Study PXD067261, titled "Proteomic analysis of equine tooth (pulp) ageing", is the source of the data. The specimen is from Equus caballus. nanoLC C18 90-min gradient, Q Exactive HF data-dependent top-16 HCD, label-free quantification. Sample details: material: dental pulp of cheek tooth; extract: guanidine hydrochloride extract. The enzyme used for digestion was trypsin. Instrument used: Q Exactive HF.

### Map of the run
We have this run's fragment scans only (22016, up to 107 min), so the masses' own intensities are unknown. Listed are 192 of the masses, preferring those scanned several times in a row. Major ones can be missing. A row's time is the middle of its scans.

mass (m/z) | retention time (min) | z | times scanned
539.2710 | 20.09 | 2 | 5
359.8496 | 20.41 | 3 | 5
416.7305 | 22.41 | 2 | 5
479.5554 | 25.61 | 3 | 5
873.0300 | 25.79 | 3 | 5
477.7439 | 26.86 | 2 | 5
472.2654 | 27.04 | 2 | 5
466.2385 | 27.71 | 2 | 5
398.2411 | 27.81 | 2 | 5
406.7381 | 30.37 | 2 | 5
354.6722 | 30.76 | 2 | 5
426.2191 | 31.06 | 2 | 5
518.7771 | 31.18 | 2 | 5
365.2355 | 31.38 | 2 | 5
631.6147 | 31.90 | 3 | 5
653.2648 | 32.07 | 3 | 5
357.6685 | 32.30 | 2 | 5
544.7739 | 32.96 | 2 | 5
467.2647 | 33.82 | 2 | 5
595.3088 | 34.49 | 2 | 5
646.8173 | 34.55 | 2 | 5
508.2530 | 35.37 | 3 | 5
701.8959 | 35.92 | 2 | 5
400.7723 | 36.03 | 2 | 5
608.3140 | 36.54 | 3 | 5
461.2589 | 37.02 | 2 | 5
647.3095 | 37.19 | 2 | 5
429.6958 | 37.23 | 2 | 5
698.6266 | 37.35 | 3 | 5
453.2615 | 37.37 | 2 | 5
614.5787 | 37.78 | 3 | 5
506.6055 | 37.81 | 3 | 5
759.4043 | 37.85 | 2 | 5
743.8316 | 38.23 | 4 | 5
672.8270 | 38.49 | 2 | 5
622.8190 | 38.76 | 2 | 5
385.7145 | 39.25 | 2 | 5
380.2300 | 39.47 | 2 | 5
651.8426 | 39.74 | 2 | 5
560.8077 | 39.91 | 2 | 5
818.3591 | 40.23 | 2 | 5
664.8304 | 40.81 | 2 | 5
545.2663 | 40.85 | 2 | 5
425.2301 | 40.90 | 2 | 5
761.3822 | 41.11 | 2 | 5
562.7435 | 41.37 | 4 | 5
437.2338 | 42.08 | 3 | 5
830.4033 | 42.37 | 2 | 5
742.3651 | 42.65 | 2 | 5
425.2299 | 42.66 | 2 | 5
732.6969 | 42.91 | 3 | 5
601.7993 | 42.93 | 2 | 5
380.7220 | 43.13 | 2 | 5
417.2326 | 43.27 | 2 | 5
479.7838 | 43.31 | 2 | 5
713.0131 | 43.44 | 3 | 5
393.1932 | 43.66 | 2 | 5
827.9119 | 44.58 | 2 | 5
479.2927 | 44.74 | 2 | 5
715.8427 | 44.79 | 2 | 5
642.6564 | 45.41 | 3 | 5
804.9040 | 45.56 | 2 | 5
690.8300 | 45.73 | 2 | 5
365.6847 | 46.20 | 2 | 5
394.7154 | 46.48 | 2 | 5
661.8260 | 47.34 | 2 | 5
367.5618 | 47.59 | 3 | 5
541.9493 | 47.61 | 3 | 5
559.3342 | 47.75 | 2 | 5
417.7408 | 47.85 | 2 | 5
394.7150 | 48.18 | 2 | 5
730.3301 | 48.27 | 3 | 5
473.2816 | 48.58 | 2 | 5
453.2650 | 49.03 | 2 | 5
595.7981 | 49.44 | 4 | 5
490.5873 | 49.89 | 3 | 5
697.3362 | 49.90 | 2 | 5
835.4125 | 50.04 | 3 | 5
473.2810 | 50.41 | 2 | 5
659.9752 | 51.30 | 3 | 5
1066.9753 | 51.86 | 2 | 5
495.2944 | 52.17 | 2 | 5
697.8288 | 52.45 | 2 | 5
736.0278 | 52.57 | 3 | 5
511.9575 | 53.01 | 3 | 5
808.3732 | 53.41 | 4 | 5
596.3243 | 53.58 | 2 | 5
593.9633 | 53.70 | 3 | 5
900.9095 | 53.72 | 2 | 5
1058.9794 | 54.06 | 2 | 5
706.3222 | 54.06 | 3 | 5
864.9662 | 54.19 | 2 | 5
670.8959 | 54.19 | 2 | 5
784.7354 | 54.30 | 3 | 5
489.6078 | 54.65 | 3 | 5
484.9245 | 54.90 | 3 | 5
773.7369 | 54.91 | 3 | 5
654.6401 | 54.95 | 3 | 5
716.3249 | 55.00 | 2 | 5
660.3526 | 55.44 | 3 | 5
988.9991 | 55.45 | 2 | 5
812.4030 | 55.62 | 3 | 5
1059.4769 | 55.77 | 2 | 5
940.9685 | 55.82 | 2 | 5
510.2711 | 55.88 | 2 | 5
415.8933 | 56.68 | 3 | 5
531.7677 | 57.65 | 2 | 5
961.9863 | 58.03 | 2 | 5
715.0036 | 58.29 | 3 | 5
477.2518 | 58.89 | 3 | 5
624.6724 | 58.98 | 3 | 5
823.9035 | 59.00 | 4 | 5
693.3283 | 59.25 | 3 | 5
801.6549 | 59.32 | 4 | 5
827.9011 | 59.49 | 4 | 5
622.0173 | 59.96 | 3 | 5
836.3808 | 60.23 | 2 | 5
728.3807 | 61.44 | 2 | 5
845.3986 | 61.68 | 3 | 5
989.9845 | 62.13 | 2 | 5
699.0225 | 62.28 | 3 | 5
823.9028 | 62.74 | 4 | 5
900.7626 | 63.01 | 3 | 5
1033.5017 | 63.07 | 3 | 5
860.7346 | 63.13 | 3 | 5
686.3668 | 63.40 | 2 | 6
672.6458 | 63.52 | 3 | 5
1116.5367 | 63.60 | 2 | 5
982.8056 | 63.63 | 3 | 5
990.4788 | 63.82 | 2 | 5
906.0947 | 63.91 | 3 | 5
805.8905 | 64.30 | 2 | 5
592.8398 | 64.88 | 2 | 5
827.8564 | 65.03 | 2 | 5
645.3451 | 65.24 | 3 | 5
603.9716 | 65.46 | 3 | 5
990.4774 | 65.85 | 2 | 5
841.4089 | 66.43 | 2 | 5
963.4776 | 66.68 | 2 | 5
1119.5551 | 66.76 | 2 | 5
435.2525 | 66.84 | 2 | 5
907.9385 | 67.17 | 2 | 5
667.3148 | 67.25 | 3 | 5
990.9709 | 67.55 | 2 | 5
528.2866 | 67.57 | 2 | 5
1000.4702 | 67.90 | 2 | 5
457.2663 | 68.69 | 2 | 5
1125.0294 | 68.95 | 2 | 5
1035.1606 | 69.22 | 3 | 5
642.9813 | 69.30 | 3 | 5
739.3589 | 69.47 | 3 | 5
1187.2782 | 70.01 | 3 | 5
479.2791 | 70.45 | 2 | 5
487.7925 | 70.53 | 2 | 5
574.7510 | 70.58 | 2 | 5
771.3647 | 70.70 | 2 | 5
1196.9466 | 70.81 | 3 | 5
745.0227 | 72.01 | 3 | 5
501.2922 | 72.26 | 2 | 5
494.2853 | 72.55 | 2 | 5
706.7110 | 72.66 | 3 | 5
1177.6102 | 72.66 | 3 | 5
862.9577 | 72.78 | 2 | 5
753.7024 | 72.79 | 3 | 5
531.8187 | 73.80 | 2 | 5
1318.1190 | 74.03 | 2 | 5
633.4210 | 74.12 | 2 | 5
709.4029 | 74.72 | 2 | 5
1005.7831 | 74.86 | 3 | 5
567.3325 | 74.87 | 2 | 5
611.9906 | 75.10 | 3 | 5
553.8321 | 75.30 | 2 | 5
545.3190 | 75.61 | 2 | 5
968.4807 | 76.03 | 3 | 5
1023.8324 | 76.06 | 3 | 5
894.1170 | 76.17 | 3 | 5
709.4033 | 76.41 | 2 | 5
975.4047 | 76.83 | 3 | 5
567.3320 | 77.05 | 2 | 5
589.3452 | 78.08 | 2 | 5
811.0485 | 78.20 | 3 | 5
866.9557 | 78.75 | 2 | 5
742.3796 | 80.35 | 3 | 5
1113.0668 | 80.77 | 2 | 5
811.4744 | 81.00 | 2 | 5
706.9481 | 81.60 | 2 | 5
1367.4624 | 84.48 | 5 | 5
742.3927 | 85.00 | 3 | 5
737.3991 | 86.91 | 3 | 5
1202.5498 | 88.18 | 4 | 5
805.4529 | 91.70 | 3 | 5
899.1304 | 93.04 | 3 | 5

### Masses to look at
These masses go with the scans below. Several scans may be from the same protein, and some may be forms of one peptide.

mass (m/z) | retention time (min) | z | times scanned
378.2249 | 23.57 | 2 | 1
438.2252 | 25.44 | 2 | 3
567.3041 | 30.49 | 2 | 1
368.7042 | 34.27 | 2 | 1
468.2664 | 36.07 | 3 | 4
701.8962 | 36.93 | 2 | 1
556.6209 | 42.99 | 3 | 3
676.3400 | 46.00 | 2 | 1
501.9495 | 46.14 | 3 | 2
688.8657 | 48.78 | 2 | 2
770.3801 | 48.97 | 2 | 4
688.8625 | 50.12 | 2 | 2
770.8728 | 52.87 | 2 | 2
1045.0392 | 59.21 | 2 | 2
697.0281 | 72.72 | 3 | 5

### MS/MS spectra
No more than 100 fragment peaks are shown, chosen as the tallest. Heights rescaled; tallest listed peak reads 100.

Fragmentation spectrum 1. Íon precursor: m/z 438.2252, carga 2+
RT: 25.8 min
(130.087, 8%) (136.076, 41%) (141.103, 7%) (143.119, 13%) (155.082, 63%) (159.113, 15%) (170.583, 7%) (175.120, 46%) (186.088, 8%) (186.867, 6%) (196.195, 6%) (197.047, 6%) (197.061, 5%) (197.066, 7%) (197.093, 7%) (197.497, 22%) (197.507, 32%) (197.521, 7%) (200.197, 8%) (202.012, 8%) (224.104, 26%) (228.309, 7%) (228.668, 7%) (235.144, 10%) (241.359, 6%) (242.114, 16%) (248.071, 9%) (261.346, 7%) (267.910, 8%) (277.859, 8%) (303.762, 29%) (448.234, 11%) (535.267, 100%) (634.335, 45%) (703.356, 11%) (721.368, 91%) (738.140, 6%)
Annotated peaks: 175.120 is y1, 448.234 is y3, 535.267 is y4, 634.335 is y5, 721.368 is y6, 155.082 is b2, 242.114 is b3, 703.356 is y6-H2O, 224.104 is b3-H2O, 248.071 is internal-SC(cam)
Peptide call: GPSVSC(cam)IR - 0.98
Source protein: Lactotransferrin (LTF, O77811)

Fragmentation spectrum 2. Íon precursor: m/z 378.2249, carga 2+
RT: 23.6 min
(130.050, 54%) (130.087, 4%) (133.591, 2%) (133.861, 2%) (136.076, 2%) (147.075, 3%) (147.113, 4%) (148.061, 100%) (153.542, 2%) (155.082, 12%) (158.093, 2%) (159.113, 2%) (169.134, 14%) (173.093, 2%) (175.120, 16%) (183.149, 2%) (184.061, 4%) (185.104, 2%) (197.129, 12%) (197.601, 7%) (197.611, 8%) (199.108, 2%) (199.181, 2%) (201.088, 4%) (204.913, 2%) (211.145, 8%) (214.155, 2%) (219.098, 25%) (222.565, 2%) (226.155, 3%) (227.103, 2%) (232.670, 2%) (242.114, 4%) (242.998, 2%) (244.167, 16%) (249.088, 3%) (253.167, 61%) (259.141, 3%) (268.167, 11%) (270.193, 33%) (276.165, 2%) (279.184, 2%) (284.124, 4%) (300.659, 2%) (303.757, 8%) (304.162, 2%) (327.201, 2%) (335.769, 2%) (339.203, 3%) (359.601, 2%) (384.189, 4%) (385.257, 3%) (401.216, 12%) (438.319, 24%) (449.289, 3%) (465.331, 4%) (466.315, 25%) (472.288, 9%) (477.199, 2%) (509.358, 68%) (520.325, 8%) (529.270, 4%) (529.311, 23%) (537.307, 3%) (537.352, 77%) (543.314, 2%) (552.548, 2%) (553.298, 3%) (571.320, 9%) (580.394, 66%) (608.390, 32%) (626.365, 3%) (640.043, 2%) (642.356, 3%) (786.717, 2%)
Annotated peaks: 148.061 is y1, 219.098 is y2, 642.356 is y6, 270.193 is b2, 466.315 is b4, 537.352 is b5, 608.390 is b6, 130.050 is y1-H2O, 201.088 is y2-H2O, 253.167 is b2-NH3, 449.289 is b4-NH3, 520.325 is b5-NH3, 438.319 is a4, 509.358 is a5, 580.394 is a6, 169.134 is internal-PV-CO, 197.129 is internal-PV, 268.167 is internal-PVA, 339.203 is internal-PVAA
Peptide call: LRPVAAE - 0.95
Source protein: Lactotransferrin (LTF, O77811)

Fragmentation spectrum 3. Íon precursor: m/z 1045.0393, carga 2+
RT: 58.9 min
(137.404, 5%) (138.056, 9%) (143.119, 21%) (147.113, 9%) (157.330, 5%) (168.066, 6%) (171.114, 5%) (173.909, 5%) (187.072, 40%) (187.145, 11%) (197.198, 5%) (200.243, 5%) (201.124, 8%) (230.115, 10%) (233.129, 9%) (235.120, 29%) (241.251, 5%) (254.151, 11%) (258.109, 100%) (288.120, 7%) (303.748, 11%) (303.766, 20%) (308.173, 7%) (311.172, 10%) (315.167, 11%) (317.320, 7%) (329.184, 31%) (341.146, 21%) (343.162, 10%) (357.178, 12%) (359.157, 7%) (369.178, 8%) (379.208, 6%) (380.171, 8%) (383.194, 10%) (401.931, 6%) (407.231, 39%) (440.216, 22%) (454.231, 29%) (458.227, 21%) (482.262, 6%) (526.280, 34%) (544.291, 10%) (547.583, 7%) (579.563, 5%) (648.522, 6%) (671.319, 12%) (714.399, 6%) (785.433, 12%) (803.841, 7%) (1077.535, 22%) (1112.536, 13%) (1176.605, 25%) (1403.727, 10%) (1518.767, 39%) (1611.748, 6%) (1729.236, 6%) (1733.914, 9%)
Annotated peaks: 147.113 is y1, 407.231 is y3, 544.291 is y4, 714.399 is y6, 785.433 is y7, 1077.535 is y9, 1176.605 is y10, 1403.727 is y13, 1518.767 is y14, 187.072 is b2, 258.109 is b3, 357.178 is b4, 458.227 is b5, 526.280 is y4-H2O, 440.216 is b5-H2O, 230.115 is a3, 329.184 is a4, 143.119 is internal-AV-CO, 171.114 is internal-AV, 201.124 is internal-VT, 235.120 is internal-HP, 308.173 is internal-GLH, 343.162 is internal-LDGG, 379.208 is internal-AGLH
Peptide call: ADAVTLDGGLVYEAGLHPYK - 0.99
Source protein: Lactotransferrin (LTF, O77811)

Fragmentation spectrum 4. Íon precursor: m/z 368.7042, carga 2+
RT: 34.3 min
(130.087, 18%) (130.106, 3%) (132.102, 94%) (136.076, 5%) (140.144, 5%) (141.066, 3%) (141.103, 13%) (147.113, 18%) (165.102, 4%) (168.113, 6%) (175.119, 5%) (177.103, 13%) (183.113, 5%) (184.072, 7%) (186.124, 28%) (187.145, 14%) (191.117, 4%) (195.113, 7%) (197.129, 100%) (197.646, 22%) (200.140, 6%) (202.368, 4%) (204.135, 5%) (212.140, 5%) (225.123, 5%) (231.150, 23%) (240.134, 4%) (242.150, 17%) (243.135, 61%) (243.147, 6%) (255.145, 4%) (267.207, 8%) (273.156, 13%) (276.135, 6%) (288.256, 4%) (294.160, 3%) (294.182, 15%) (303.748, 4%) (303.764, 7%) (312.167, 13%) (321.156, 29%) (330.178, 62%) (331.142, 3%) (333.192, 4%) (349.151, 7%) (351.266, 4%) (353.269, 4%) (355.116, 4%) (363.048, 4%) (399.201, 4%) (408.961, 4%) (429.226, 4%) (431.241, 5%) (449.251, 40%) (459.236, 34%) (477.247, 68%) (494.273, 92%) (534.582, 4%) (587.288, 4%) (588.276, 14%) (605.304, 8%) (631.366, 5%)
Annotated peaks: 132.102 is y1, 186.124 is b2, 273.156 is b3, 330.178 is b4, 477.247 is b5, 605.304 is b6, 242.150 is y2-H2O, 243.135 is y2-NH3, 168.113 is b2-H2O, 255.145 is b3-H2O, 312.167 is b4-H2O, 459.236 is b5-H2O, 588.276 is b6-NH3, 449.251 is a5, 276.135 is internal-FQ, 349.151 is internal-GSGF
Peptide call: KGSGFQL - 0.95
Source protein: Lactotransferrin (LTF, O77811)

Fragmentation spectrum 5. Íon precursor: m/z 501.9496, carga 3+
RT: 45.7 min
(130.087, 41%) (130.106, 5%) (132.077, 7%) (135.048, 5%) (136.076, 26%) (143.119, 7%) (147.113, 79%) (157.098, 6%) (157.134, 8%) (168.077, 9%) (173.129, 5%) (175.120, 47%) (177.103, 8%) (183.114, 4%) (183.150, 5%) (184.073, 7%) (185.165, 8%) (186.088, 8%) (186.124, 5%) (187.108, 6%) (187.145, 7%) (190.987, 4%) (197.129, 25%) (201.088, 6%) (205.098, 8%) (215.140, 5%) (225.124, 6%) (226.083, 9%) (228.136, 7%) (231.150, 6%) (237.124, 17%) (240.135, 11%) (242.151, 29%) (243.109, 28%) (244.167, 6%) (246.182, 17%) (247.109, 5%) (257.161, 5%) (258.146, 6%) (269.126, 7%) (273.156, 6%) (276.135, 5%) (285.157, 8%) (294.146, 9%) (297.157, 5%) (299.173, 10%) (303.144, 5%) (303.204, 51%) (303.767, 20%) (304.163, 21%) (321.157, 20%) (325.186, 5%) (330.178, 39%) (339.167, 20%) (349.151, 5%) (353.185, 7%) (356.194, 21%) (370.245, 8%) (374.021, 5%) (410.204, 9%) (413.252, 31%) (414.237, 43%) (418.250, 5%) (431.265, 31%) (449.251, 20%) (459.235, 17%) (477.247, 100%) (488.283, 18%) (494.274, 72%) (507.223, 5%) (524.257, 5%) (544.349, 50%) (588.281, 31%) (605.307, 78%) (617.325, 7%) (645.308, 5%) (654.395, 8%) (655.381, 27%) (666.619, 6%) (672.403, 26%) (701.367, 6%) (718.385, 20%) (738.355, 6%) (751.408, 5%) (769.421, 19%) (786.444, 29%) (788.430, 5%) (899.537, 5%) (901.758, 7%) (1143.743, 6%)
Relative to scan 4, the neutral mass is about 767.43 Da heavier. Shared peaks include that scan's b2, b3, b4, b5 and b6. Shifted by that mass: scan 4's y1 to 899.537 (y8 here).
Annotated peaks: 147.113 is y1, 246.182 is y2, 303.204 is y3, 431.265 is y4, 544.349 is y5, 672.403 is y6, 786.444 is y7, 899.537 is y8, 186.124 is b2, 273.156 is b3, 330.178 is b4, 477.247 is b5, 605.307 is b6, 718.385 is b7, 130.087 is y1-NH3, 413.252 is y4-H2O, 414.237 is y4-NH3, 655.381 is y6-NH3, 769.421 is y7-NH3, 459.235 is b5-H2O, 588.281 is b6-NH3, 294.146 is b6-H2O^2+, 701.367 is b7-NH3, 449.251 is a5, 157.098 is internal-GV, 177.103 is internal-GF-CO, 186.088 is internal-QG, 205.098 is internal-GF, 228.136 is internal-LN, 242.151 is internal-QL, 243.109 is internal-NQ, 276.135 is internal-FQ, 285.157 is internal-QGV, 299.173 is internal-LQG, 349.151 is internal-GSGF, 356.194 is internal-QLN
Peptide call: KGSGFQLNQLQGVK - 0.99
Source protein: Lactotransferrin (LTF, O77811)

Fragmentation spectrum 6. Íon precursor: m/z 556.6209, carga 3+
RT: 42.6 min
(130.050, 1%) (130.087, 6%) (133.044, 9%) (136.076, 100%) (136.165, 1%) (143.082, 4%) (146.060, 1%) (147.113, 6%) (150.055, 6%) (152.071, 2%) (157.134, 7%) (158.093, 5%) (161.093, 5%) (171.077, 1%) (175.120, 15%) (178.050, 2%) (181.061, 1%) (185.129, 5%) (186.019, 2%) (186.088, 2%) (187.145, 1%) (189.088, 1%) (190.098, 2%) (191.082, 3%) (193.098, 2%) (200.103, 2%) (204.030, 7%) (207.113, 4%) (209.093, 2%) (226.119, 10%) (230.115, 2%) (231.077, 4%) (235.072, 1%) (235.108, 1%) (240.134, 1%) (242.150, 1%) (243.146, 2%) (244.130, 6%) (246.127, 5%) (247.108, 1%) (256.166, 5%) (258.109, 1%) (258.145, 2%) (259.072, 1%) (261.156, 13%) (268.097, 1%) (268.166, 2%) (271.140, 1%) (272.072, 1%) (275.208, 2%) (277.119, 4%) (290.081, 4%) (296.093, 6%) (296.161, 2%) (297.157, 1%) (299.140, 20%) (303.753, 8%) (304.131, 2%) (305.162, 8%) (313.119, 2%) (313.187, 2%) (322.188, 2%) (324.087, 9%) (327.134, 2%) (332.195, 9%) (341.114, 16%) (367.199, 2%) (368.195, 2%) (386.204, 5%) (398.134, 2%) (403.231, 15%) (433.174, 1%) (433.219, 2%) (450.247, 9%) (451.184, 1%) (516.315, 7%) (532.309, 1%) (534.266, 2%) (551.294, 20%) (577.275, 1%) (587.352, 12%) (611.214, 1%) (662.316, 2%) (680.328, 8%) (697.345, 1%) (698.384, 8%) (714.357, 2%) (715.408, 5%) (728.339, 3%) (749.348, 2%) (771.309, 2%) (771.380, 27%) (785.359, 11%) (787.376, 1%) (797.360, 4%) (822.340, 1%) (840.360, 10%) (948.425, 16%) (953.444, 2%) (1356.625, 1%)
Annotated peaks: 147.113 is y1, 261.156 is y2, 332.195 is y3, 403.231 is y4, 516.315 is y5, 587.352 is y6, 715.408 is y7, 680.328 is b6, 840.360 is b7, 953.444 is b8, 130.087 is y1-NH3, 243.146 is y2-H2O, 244.130 is y2-NH3, 698.384 is y7-NH3, 386.204 is b4-H2O, 662.316 is b6-H2O, 822.340 is b7-H2O, 256.166 is internal-AIA, 313.187 is internal-IQA, 451.184 is internal-SSFE, 133.044 is immonium C(cam)
Peptide call: KTSSFEC(cam)IQAIAANK - 0.99
Source protein: Lactotransferrin (LTF, O77811)

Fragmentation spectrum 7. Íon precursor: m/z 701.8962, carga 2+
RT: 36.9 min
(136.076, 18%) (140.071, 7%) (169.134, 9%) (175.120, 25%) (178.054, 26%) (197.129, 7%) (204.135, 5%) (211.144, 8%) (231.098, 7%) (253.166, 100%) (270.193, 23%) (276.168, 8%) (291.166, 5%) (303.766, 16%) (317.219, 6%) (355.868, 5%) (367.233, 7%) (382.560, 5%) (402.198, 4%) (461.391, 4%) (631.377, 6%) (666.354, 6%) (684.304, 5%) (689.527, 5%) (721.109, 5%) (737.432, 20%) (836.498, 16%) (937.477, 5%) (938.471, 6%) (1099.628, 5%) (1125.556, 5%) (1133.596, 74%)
Annotated peaks: 175.120 is y1, 276.168 is y2, 666.354 is y5, 937.477 is y8, 1133.596 is y10, 270.193 is b2, 737.432 is b7, 836.498 is b8, 253.166 is b2-NH3, 169.134 is internal-PV-CO, 197.129 is internal-PV, 136.076 is immonium Y
Peptide call: LRPVAAEVYQTR - 0.99
Source protein: Lactotransferrin (LTF, O77811)

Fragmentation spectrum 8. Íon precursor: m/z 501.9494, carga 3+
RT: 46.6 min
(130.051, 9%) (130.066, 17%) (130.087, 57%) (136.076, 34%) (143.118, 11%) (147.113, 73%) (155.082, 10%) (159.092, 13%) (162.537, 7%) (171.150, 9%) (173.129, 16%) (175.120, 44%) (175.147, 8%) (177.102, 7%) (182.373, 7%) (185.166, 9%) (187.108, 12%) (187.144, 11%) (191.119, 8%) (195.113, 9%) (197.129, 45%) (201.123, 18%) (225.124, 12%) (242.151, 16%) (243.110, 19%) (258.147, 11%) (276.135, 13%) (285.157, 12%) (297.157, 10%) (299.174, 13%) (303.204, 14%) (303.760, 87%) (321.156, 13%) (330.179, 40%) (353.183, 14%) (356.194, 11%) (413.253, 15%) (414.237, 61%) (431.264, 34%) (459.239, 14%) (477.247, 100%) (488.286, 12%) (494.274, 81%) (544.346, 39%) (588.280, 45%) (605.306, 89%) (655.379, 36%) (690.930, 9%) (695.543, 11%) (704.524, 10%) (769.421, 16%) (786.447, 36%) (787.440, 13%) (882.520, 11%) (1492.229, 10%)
The same precursor as scan 5. Shared peaks include that scan's b4, b5, b6, y1, y3, y4, y5 and y7.
Annotated peaks: 147.113 is y1, 303.204 is y3, 431.264 is y4, 544.346 is y5, 786.447 is y7, 330.179 is b4, 477.247 is b5, 605.306 is b6, 130.087 is y1-NH3, 413.253 is y4-H2O, 414.237 is y4-NH3, 655.379 is y6-NH3, 769.421 is y7-NH3, 459.239 is b5-H2O, 588.280 is b6-NH3, 242.151 is internal-QL, 243.110 is internal-NQ, 276.135 is internal-FQ, 285.157 is internal-QGV, 299.174 is internal-LQG, 356.194 is internal-QLN
Peptide call: KGSGFQLNQLQGVK - 0.99
Source protein: Lactotransferrin (LTF, O77811)

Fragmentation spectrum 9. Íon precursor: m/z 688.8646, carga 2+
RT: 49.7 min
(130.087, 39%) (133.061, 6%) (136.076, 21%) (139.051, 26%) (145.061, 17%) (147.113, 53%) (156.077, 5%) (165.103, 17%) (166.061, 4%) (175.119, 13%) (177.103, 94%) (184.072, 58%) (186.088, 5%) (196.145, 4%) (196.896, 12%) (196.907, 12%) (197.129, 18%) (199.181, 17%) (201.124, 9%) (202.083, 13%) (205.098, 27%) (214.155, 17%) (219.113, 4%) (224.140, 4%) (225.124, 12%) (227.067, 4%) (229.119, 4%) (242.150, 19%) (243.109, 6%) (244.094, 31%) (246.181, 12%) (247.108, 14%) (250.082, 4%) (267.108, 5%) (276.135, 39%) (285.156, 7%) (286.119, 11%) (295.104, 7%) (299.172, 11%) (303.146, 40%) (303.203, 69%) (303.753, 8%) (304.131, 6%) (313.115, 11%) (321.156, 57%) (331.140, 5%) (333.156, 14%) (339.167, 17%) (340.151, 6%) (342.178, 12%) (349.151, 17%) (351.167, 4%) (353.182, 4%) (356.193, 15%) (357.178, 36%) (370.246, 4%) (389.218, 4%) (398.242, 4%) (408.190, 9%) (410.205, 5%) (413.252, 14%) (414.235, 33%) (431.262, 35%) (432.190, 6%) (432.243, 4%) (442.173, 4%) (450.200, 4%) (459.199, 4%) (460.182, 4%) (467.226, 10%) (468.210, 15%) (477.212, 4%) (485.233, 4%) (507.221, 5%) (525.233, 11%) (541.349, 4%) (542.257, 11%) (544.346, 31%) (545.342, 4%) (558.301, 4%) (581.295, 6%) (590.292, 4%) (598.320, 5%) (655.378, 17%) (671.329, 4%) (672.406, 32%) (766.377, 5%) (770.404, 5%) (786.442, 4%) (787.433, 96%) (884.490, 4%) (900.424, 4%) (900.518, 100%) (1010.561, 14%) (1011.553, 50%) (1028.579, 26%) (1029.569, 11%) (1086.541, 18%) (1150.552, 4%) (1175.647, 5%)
Relative to scan 8, this peptide measures about 127.11 Da lighter. The peaks in common include scan 8's y1, y3, y4 and y5.
Annotated peaks: 147.113 is y1, 246.181 is y2, 303.203 is y3, 431.262 is y4, 544.346 is y5, 672.406 is y6, 787.433 is y7, 900.518 is y8, 1028.579 is y9, 1175.647 is y10, 145.061 is b2, 202.083 is b3, 349.151 is b4, 477.212 is b5, 590.292 is b6, 130.087 is y1-NH3, 413.252 is y4-H2O, 414.235 is y4-NH3, 655.378 is y6-NH3, 770.404 is y7-NH3, 1011.553 is y9-NH3, 184.072 is b3-H2O, 331.140 is b4-H2O, 459.199 is b5-H2O, 460.182 is b5-NH3, 321.156 is a4, 177.103 is internal-GF-CO, 186.088 is internal-QG, 201.124 is internal-LN(deam)-CO, 205.098 is internal-GF, 214.155 is internal-QL-CO, 229.119 is internal-LN(deam), 242.150 is internal-QL, 244.094 is internal-N(deam)Q, 276.135 is internal-FQ, 285.156 is internal-QGV, 299.172 is internal-LQG, 333.156 is internal-GFQ, 357.178 is internal-QLN(deam), 389.218 is internal-FQL, 398.242 is internal-LQGV, 485.233 is internal-QLN(deam)Q
Peptide call: GSGFQLN(deam)QLQGVK - 0.99
Source protein: Lactotransferrin (LTF, O77811)

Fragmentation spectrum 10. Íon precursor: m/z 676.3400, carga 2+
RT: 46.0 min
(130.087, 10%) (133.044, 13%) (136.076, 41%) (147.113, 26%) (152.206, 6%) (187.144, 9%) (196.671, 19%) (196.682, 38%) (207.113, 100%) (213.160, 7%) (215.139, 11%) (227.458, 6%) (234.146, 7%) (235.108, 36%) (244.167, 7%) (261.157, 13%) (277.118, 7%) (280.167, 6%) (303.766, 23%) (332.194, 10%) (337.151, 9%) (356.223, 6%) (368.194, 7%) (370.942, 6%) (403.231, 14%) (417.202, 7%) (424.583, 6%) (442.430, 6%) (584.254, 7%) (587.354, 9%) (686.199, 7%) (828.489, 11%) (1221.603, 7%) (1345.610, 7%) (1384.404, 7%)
Against scan 6, this peptide measures about 316.18 Da lighter. The peaks in common include that scan's y1, y2, y3, y4 and y6.
Annotated peaks: 147.113 is y1, 261.157 is y2, 332.194 is y3, 403.231 is y4, 587.354 is y6, 828.489 is y8, 235.108 is b2, 130.087 is y1-NH3, 207.113 is a2, 277.118 is internal-FE, 133.044 is immonium C(cam)
Peptide call: SFEC(cam)IQAIAANK - 0.99
Source protein: Lactotransferrin (LTF, O77811)

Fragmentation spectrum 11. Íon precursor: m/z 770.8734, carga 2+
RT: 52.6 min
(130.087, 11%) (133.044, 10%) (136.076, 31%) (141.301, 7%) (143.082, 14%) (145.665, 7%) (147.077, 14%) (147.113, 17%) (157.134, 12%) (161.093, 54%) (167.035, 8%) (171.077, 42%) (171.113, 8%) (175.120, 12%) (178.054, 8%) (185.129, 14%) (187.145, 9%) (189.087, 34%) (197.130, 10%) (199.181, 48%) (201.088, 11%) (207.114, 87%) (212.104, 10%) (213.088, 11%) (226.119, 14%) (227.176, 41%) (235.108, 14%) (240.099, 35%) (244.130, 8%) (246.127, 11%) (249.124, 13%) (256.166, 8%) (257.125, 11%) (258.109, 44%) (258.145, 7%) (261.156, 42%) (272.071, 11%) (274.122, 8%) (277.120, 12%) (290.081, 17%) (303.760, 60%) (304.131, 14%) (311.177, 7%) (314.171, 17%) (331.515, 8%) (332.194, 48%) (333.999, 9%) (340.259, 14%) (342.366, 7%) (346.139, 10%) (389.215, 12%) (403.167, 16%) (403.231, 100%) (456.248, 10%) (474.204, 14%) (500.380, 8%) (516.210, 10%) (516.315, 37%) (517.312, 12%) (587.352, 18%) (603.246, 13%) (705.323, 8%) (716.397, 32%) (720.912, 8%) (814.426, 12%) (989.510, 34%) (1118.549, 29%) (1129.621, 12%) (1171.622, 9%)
Against scan 6, this peptide measures about 127.11 Da lighter. Shared peaks include that scan's y1, y2, y3, y4, y5 and y6.
Annotated peaks: 147.113 is y1, 261.156 is y2, 332.194 is y3, 403.231 is y4, 516.315 is y5, 587.352 is y6, 716.397 is y7, 989.510 is y9, 1118.549 is y10, 189.087 is b2, 130.087 is y1-NH3, 244.130 is y2-NH3, 171.077 is b2-H2O, 258.109 is b3-H2O, 161.093 is a2, 143.082 is internal-AA, 157.134 is internal-AI-CO, 185.129 is internal-AI, 201.088 is internal-Q(deam)A, 207.114 is internal-SF-CO, 235.108 is internal-SF, 246.127 is internal-C(cam)I-CO, 249.124 is internal-FE-CO, 256.166 is internal-AIA, 257.125 is internal-AAN, 272.071 is internal-EC(cam)-H2O, 274.122 is internal-C(cam)I, 277.120 is internal-FE, 290.081 is internal-EC(cam), 314.171 is internal-IQ(deam)A, 403.167 is internal-EC(cam)I, 474.204 is internal-C(cam)IQ(deam)A, 133.044 is immonium C(cam)
Peptide call: TSSFEC(cam)IQ(deam)AIAANK - 0.99
Source protein: Lactotransferrin (LTF, O77811)

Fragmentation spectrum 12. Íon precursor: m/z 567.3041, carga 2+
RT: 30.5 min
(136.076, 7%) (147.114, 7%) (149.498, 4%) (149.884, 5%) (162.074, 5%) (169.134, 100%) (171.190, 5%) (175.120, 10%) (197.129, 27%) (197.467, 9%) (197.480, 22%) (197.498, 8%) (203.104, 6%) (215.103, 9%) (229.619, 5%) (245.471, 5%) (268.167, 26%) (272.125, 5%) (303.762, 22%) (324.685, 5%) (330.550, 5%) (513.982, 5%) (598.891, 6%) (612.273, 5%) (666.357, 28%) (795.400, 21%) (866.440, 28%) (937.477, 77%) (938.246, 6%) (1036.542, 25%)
Against scan 7, this peptide measures about 269.18 Da lighter. The peaks in common include scan 7's y1, y5 and y8.
Annotated peaks: 175.120 is y1, 666.357 is y5, 795.400 is y6, 866.440 is y7, 937.477 is y8, 1036.542 is y9, 197.129 is b2, 268.167 is b3, 169.134 is a2, 272.125 is internal-AAE, 136.076 is immonium Y
Peptide call: PVAAEVYQTR - 0.99
Source protein: Lactotransferrin (LTF, O77811)

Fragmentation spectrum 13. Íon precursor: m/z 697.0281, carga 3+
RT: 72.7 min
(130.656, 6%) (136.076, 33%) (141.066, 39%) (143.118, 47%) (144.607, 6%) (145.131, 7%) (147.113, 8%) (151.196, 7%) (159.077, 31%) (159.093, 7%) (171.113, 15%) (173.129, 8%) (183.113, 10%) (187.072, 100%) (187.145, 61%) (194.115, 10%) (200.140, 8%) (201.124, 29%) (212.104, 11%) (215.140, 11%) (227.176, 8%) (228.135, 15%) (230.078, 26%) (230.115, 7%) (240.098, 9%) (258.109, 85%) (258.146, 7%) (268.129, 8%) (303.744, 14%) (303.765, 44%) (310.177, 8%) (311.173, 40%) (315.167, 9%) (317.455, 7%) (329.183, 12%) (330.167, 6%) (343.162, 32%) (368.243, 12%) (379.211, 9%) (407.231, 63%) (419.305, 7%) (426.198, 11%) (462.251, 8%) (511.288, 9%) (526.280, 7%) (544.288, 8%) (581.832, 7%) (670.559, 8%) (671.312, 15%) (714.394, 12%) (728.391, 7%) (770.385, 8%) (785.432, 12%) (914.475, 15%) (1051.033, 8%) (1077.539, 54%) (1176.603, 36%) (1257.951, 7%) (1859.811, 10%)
The same neutral mass as scan 3, in a different charge state, but 14 min later. The peaks in common include scan 3's b3, y1, y3, y4, y6, y7, y9 and y10.
Annotated peaks: 147.113 is y1, 310.177 is y2, 407.231 is y3, 544.288 is y4, 714.394 is y6, 785.432 is y7, 914.475 is y8, 1077.539 is y9, 1176.603 is y10, 187.072 is b2, 258.109 is b3, 526.280 is y4-H2O, 240.098 is b3-H2O, 159.077 is a2, 230.115 is a3, 143.118 is internal-AV-CO, 171.113 is internal-AV, 173.129 is internal-VT-CO, 183.113 is internal-VT-H2O, 187.145 is internal-TL-CO, 201.124 is internal-VT, 215.140 is internal-TL, 228.135 is internal-GGL, 230.078 is internal-DGG, 330.167 is internal-TLD, 343.162 is internal-LDGG, 379.211 is internal-AGLH, 136.076 is immonium Y
Peptide call: ADAVTLDGGLVYEAGLHPYK - 0.99
Source protein: Lactotransferrin (LTF, O77811)

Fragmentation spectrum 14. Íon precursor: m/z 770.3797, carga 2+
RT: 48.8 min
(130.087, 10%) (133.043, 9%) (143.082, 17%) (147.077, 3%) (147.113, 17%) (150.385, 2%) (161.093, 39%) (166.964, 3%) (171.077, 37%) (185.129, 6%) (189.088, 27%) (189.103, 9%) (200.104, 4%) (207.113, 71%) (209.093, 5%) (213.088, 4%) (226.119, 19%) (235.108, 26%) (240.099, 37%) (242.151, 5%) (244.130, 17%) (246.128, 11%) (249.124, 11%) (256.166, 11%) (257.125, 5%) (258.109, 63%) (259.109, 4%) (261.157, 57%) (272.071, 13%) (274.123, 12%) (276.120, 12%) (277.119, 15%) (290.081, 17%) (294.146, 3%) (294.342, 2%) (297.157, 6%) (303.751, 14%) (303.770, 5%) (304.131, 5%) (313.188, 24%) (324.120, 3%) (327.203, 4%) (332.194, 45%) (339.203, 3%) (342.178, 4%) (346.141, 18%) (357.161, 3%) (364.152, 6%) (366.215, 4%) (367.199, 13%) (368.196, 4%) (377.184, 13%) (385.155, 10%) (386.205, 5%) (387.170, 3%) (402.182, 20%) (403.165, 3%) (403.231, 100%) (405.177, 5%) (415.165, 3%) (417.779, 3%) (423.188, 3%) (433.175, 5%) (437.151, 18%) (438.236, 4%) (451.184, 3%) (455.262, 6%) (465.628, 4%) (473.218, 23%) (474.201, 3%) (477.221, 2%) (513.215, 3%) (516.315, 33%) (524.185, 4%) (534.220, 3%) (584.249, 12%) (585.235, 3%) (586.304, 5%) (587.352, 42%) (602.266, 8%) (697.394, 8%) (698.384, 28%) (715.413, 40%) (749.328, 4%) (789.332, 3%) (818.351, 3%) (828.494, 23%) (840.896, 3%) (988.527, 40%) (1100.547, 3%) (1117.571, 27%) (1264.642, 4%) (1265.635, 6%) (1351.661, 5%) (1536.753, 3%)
Against scan 11, the neutral mass is about 0.99 Da lighter. The peaks in common include scan 11's b2, y1, y2, y3, y4, y5 and y6. Moved by the same mass: that scan's y7 to 715.413, y9 to 988.527, y10 to 1117.571.
Annotated peaks: 147.113 is y1, 261.157 is y2, 332.194 is y3, 403.231 is y4, 516.315 is y5, 587.352 is y6, 715.413 is y7, 828.494 is y8, 988.527 is y9, 1117.571 is y10, 1264.642 is y11, 1351.661 is y12, 189.088 is b2, 276.120 is b3, 423.188 is b4, 130.087 is y1-NH3, 244.130 is y2-NH3, 386.205 is y4-NH3, 698.384 is y7-NH3, 1100.547 is y10-NH3, 171.077 is b2-H2O, 258.109 is b3-H2O, 405.177 is b4-H2O, 534.220 is b5-H2O, 161.093 is a2, 143.082 is internal-AA, 185.129 is internal-AI, 200.104 is internal-QA, 207.113 is internal-SF-CO, 235.108 is internal-SF, 242.151 is internal-IQ, 246.128 is internal-C(cam)I-CO, 249.124 is internal-FE-CO, 256.166 is internal-AIA, 257.125 is internal-AAN, 259.109 is internal-FE-H2O, 272.071 is internal-EC(cam)-H2O, 274.123 is internal-C(cam)I, 277.119 is internal-FE, 290.081 is internal-EC(cam), 313.188 is internal-IQA, 327.203 is internal-AIAA, 346.141 is internal-SFE-H2O, 364.152 is internal-SFE, 385.155 is internal-EC(cam)I-H2O, 402.182 is internal-C(cam)IQ, 403.165 is internal-EC(cam)I, 437.151 is internal-FEC(cam), 451.184 is internal-SSFE, 473.218 is internal-C(cam)IQA, 524.185 is internal-SFEC(cam), 133.043 is immonium C(cam), 1265.635 is y11 iso1
Peptide call: TSSFEC(cam)IQAIAANK - 0.99
Source protein: Lactotransferrin (LTF, O77811)

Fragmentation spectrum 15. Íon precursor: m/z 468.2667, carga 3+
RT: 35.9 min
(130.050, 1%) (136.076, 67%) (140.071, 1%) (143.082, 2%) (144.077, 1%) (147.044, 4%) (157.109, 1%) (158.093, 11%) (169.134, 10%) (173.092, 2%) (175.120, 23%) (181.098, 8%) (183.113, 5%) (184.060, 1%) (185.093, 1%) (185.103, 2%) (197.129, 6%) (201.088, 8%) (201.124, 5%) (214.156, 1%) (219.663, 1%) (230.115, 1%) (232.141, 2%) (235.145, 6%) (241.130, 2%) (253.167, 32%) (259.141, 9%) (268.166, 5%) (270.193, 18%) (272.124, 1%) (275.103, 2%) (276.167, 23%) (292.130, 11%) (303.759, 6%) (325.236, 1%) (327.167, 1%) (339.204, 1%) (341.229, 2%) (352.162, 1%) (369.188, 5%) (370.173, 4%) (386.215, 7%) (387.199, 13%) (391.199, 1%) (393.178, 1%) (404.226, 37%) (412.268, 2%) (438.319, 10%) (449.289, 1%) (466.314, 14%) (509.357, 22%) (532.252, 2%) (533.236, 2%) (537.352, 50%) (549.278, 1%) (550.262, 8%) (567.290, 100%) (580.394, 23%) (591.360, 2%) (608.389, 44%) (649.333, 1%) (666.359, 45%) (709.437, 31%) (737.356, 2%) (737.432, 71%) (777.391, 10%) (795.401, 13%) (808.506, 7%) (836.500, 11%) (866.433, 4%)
Same neutral mass as scan 7, in a different charge state. Shared peaks include that scan's b2, b7, b8, y1, y2 and y5.
Annotated peaks: 175.120 is y1, 276.167 is y2, 404.226 is y3, 567.290 is y4, 666.359 is y5, 795.401 is y6, 866.433 is y7, 270.193 is b2, 466.314 is b4, 537.352 is b5, 608.389 is b6, 737.432 is b7, 836.500 is b8, 157.109 is y1-H2O, 158.093 is y1-NH3, 259.141 is y2-NH3, 386.215 is y3-H2O, 387.199 is y3-NH3, 549.278 is y4-H2O, 550.262 is y4-NH3, 649.333 is y5-NH3, 777.391 is y6-H2O, 253.167 is b2-NH3, 449.289 is b4-NH3, 591.360 is b6-NH3, 438.319 is a4, 509.357 is a5, 580.394 is a6, 709.437 is a7, 808.506 is a8, 143.082 is internal-AA, 169.134 is internal-PV-CO, 173.092 is internal-AE-CO, 197.129 is internal-PV, 201.088 is internal-AE, 230.115 is internal-QT, 268.166 is internal-PVA, 272.124 is internal-AAE, 292.130 is internal-YQ, 339.204 is internal-PVAA, 391.199 is internal-VYQ, 393.178 is internal-YQT, 136.076 is immonium Y
Peptide call: LRPVAAEVYQTR - 0.99
Source protein: Lactotransferrin (LTF, O77811)

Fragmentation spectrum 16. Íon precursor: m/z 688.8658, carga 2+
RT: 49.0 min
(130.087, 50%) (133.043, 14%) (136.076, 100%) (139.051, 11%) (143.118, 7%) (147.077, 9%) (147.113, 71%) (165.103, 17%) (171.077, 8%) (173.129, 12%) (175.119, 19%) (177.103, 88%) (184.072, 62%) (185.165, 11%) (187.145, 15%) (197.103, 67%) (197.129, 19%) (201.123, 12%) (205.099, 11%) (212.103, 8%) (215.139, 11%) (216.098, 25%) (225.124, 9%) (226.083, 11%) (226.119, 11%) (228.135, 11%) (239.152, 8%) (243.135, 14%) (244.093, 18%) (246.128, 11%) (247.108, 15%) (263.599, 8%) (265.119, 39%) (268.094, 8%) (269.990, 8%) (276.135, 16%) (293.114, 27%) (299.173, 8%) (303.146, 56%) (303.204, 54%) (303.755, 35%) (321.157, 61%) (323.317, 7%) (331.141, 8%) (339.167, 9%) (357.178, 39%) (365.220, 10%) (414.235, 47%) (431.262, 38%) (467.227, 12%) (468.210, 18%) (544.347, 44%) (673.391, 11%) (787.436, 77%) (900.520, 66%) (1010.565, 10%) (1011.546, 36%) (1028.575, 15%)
The same precursor as scan 9. A modification may sit on another residue here, which would move the fragments between the two sites. Shared peaks include that scan's y1, y3, y4, y5, y7, y8 and y9.
Annotated peaks: 147.113 is y1, 303.204 is y3, 431.262 is y4, 544.347 is y5, 673.391 is y6, 787.436 is y7, 900.520 is y8, 1028.575 is y9, 130.087 is y1-NH3, 414.235 is y4-NH3, 1011.546 is y9-NH3, 184.072 is b3-H2O, 331.141 is b4-H2O, 299.173 is internal-LQG, 357.178 is internal-LNQ(deam)
Peptide call: GSGFQLNQ(deam)LQGVK - 0.70; else GSGFQLN(deam)QLQGVK - 0.25
The site of the modification is ambiguous.
Source protein: Lactotransferrin (LTF, O77811)

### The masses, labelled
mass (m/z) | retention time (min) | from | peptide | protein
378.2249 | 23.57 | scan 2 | LRPVAAE | LTF
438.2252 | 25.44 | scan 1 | GPSVSC(cam)IR | LTF
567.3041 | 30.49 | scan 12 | PVAAEVYQTR | LTF
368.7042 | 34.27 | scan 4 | KGSGFQL | LTF
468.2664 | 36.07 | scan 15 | LRPVAAEVYQTR | LTF
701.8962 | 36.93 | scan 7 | LRPVAAEVYQTR | LTF
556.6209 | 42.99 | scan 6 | KTSSFEC(cam)IQAIAANK | LTF
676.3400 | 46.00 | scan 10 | SFEC(cam)IQAIAANK | LTF
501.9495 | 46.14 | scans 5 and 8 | KGSGFQLNQLQGVK | LTF
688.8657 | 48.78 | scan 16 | GSGFQLNQ(deam)LQGVK (site uncertain) | LTF
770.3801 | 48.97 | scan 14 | TSSFEC(cam)IQAIAANK | LTF
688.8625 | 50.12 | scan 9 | GSGFQLN(deam)QLQGVK | LTF
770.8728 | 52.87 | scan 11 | TSSFEC(cam)IQ(deam)AIAANK | LTF
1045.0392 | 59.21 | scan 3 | ADAVTLDGGLVYEAGLHPYK | LTF
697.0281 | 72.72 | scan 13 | ADAVTLDGGLVYEAGLHPYK | LTF

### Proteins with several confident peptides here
- Scans 1, 2, 3, 4, 5, 6, 7, 8, 9, 10, 11, 12, 13, 14, 15 and 16: 11 peptides of Lactotransferrin (LTF, O77811). These scans cover residues 37-91 and 106-119 of its 695 residues.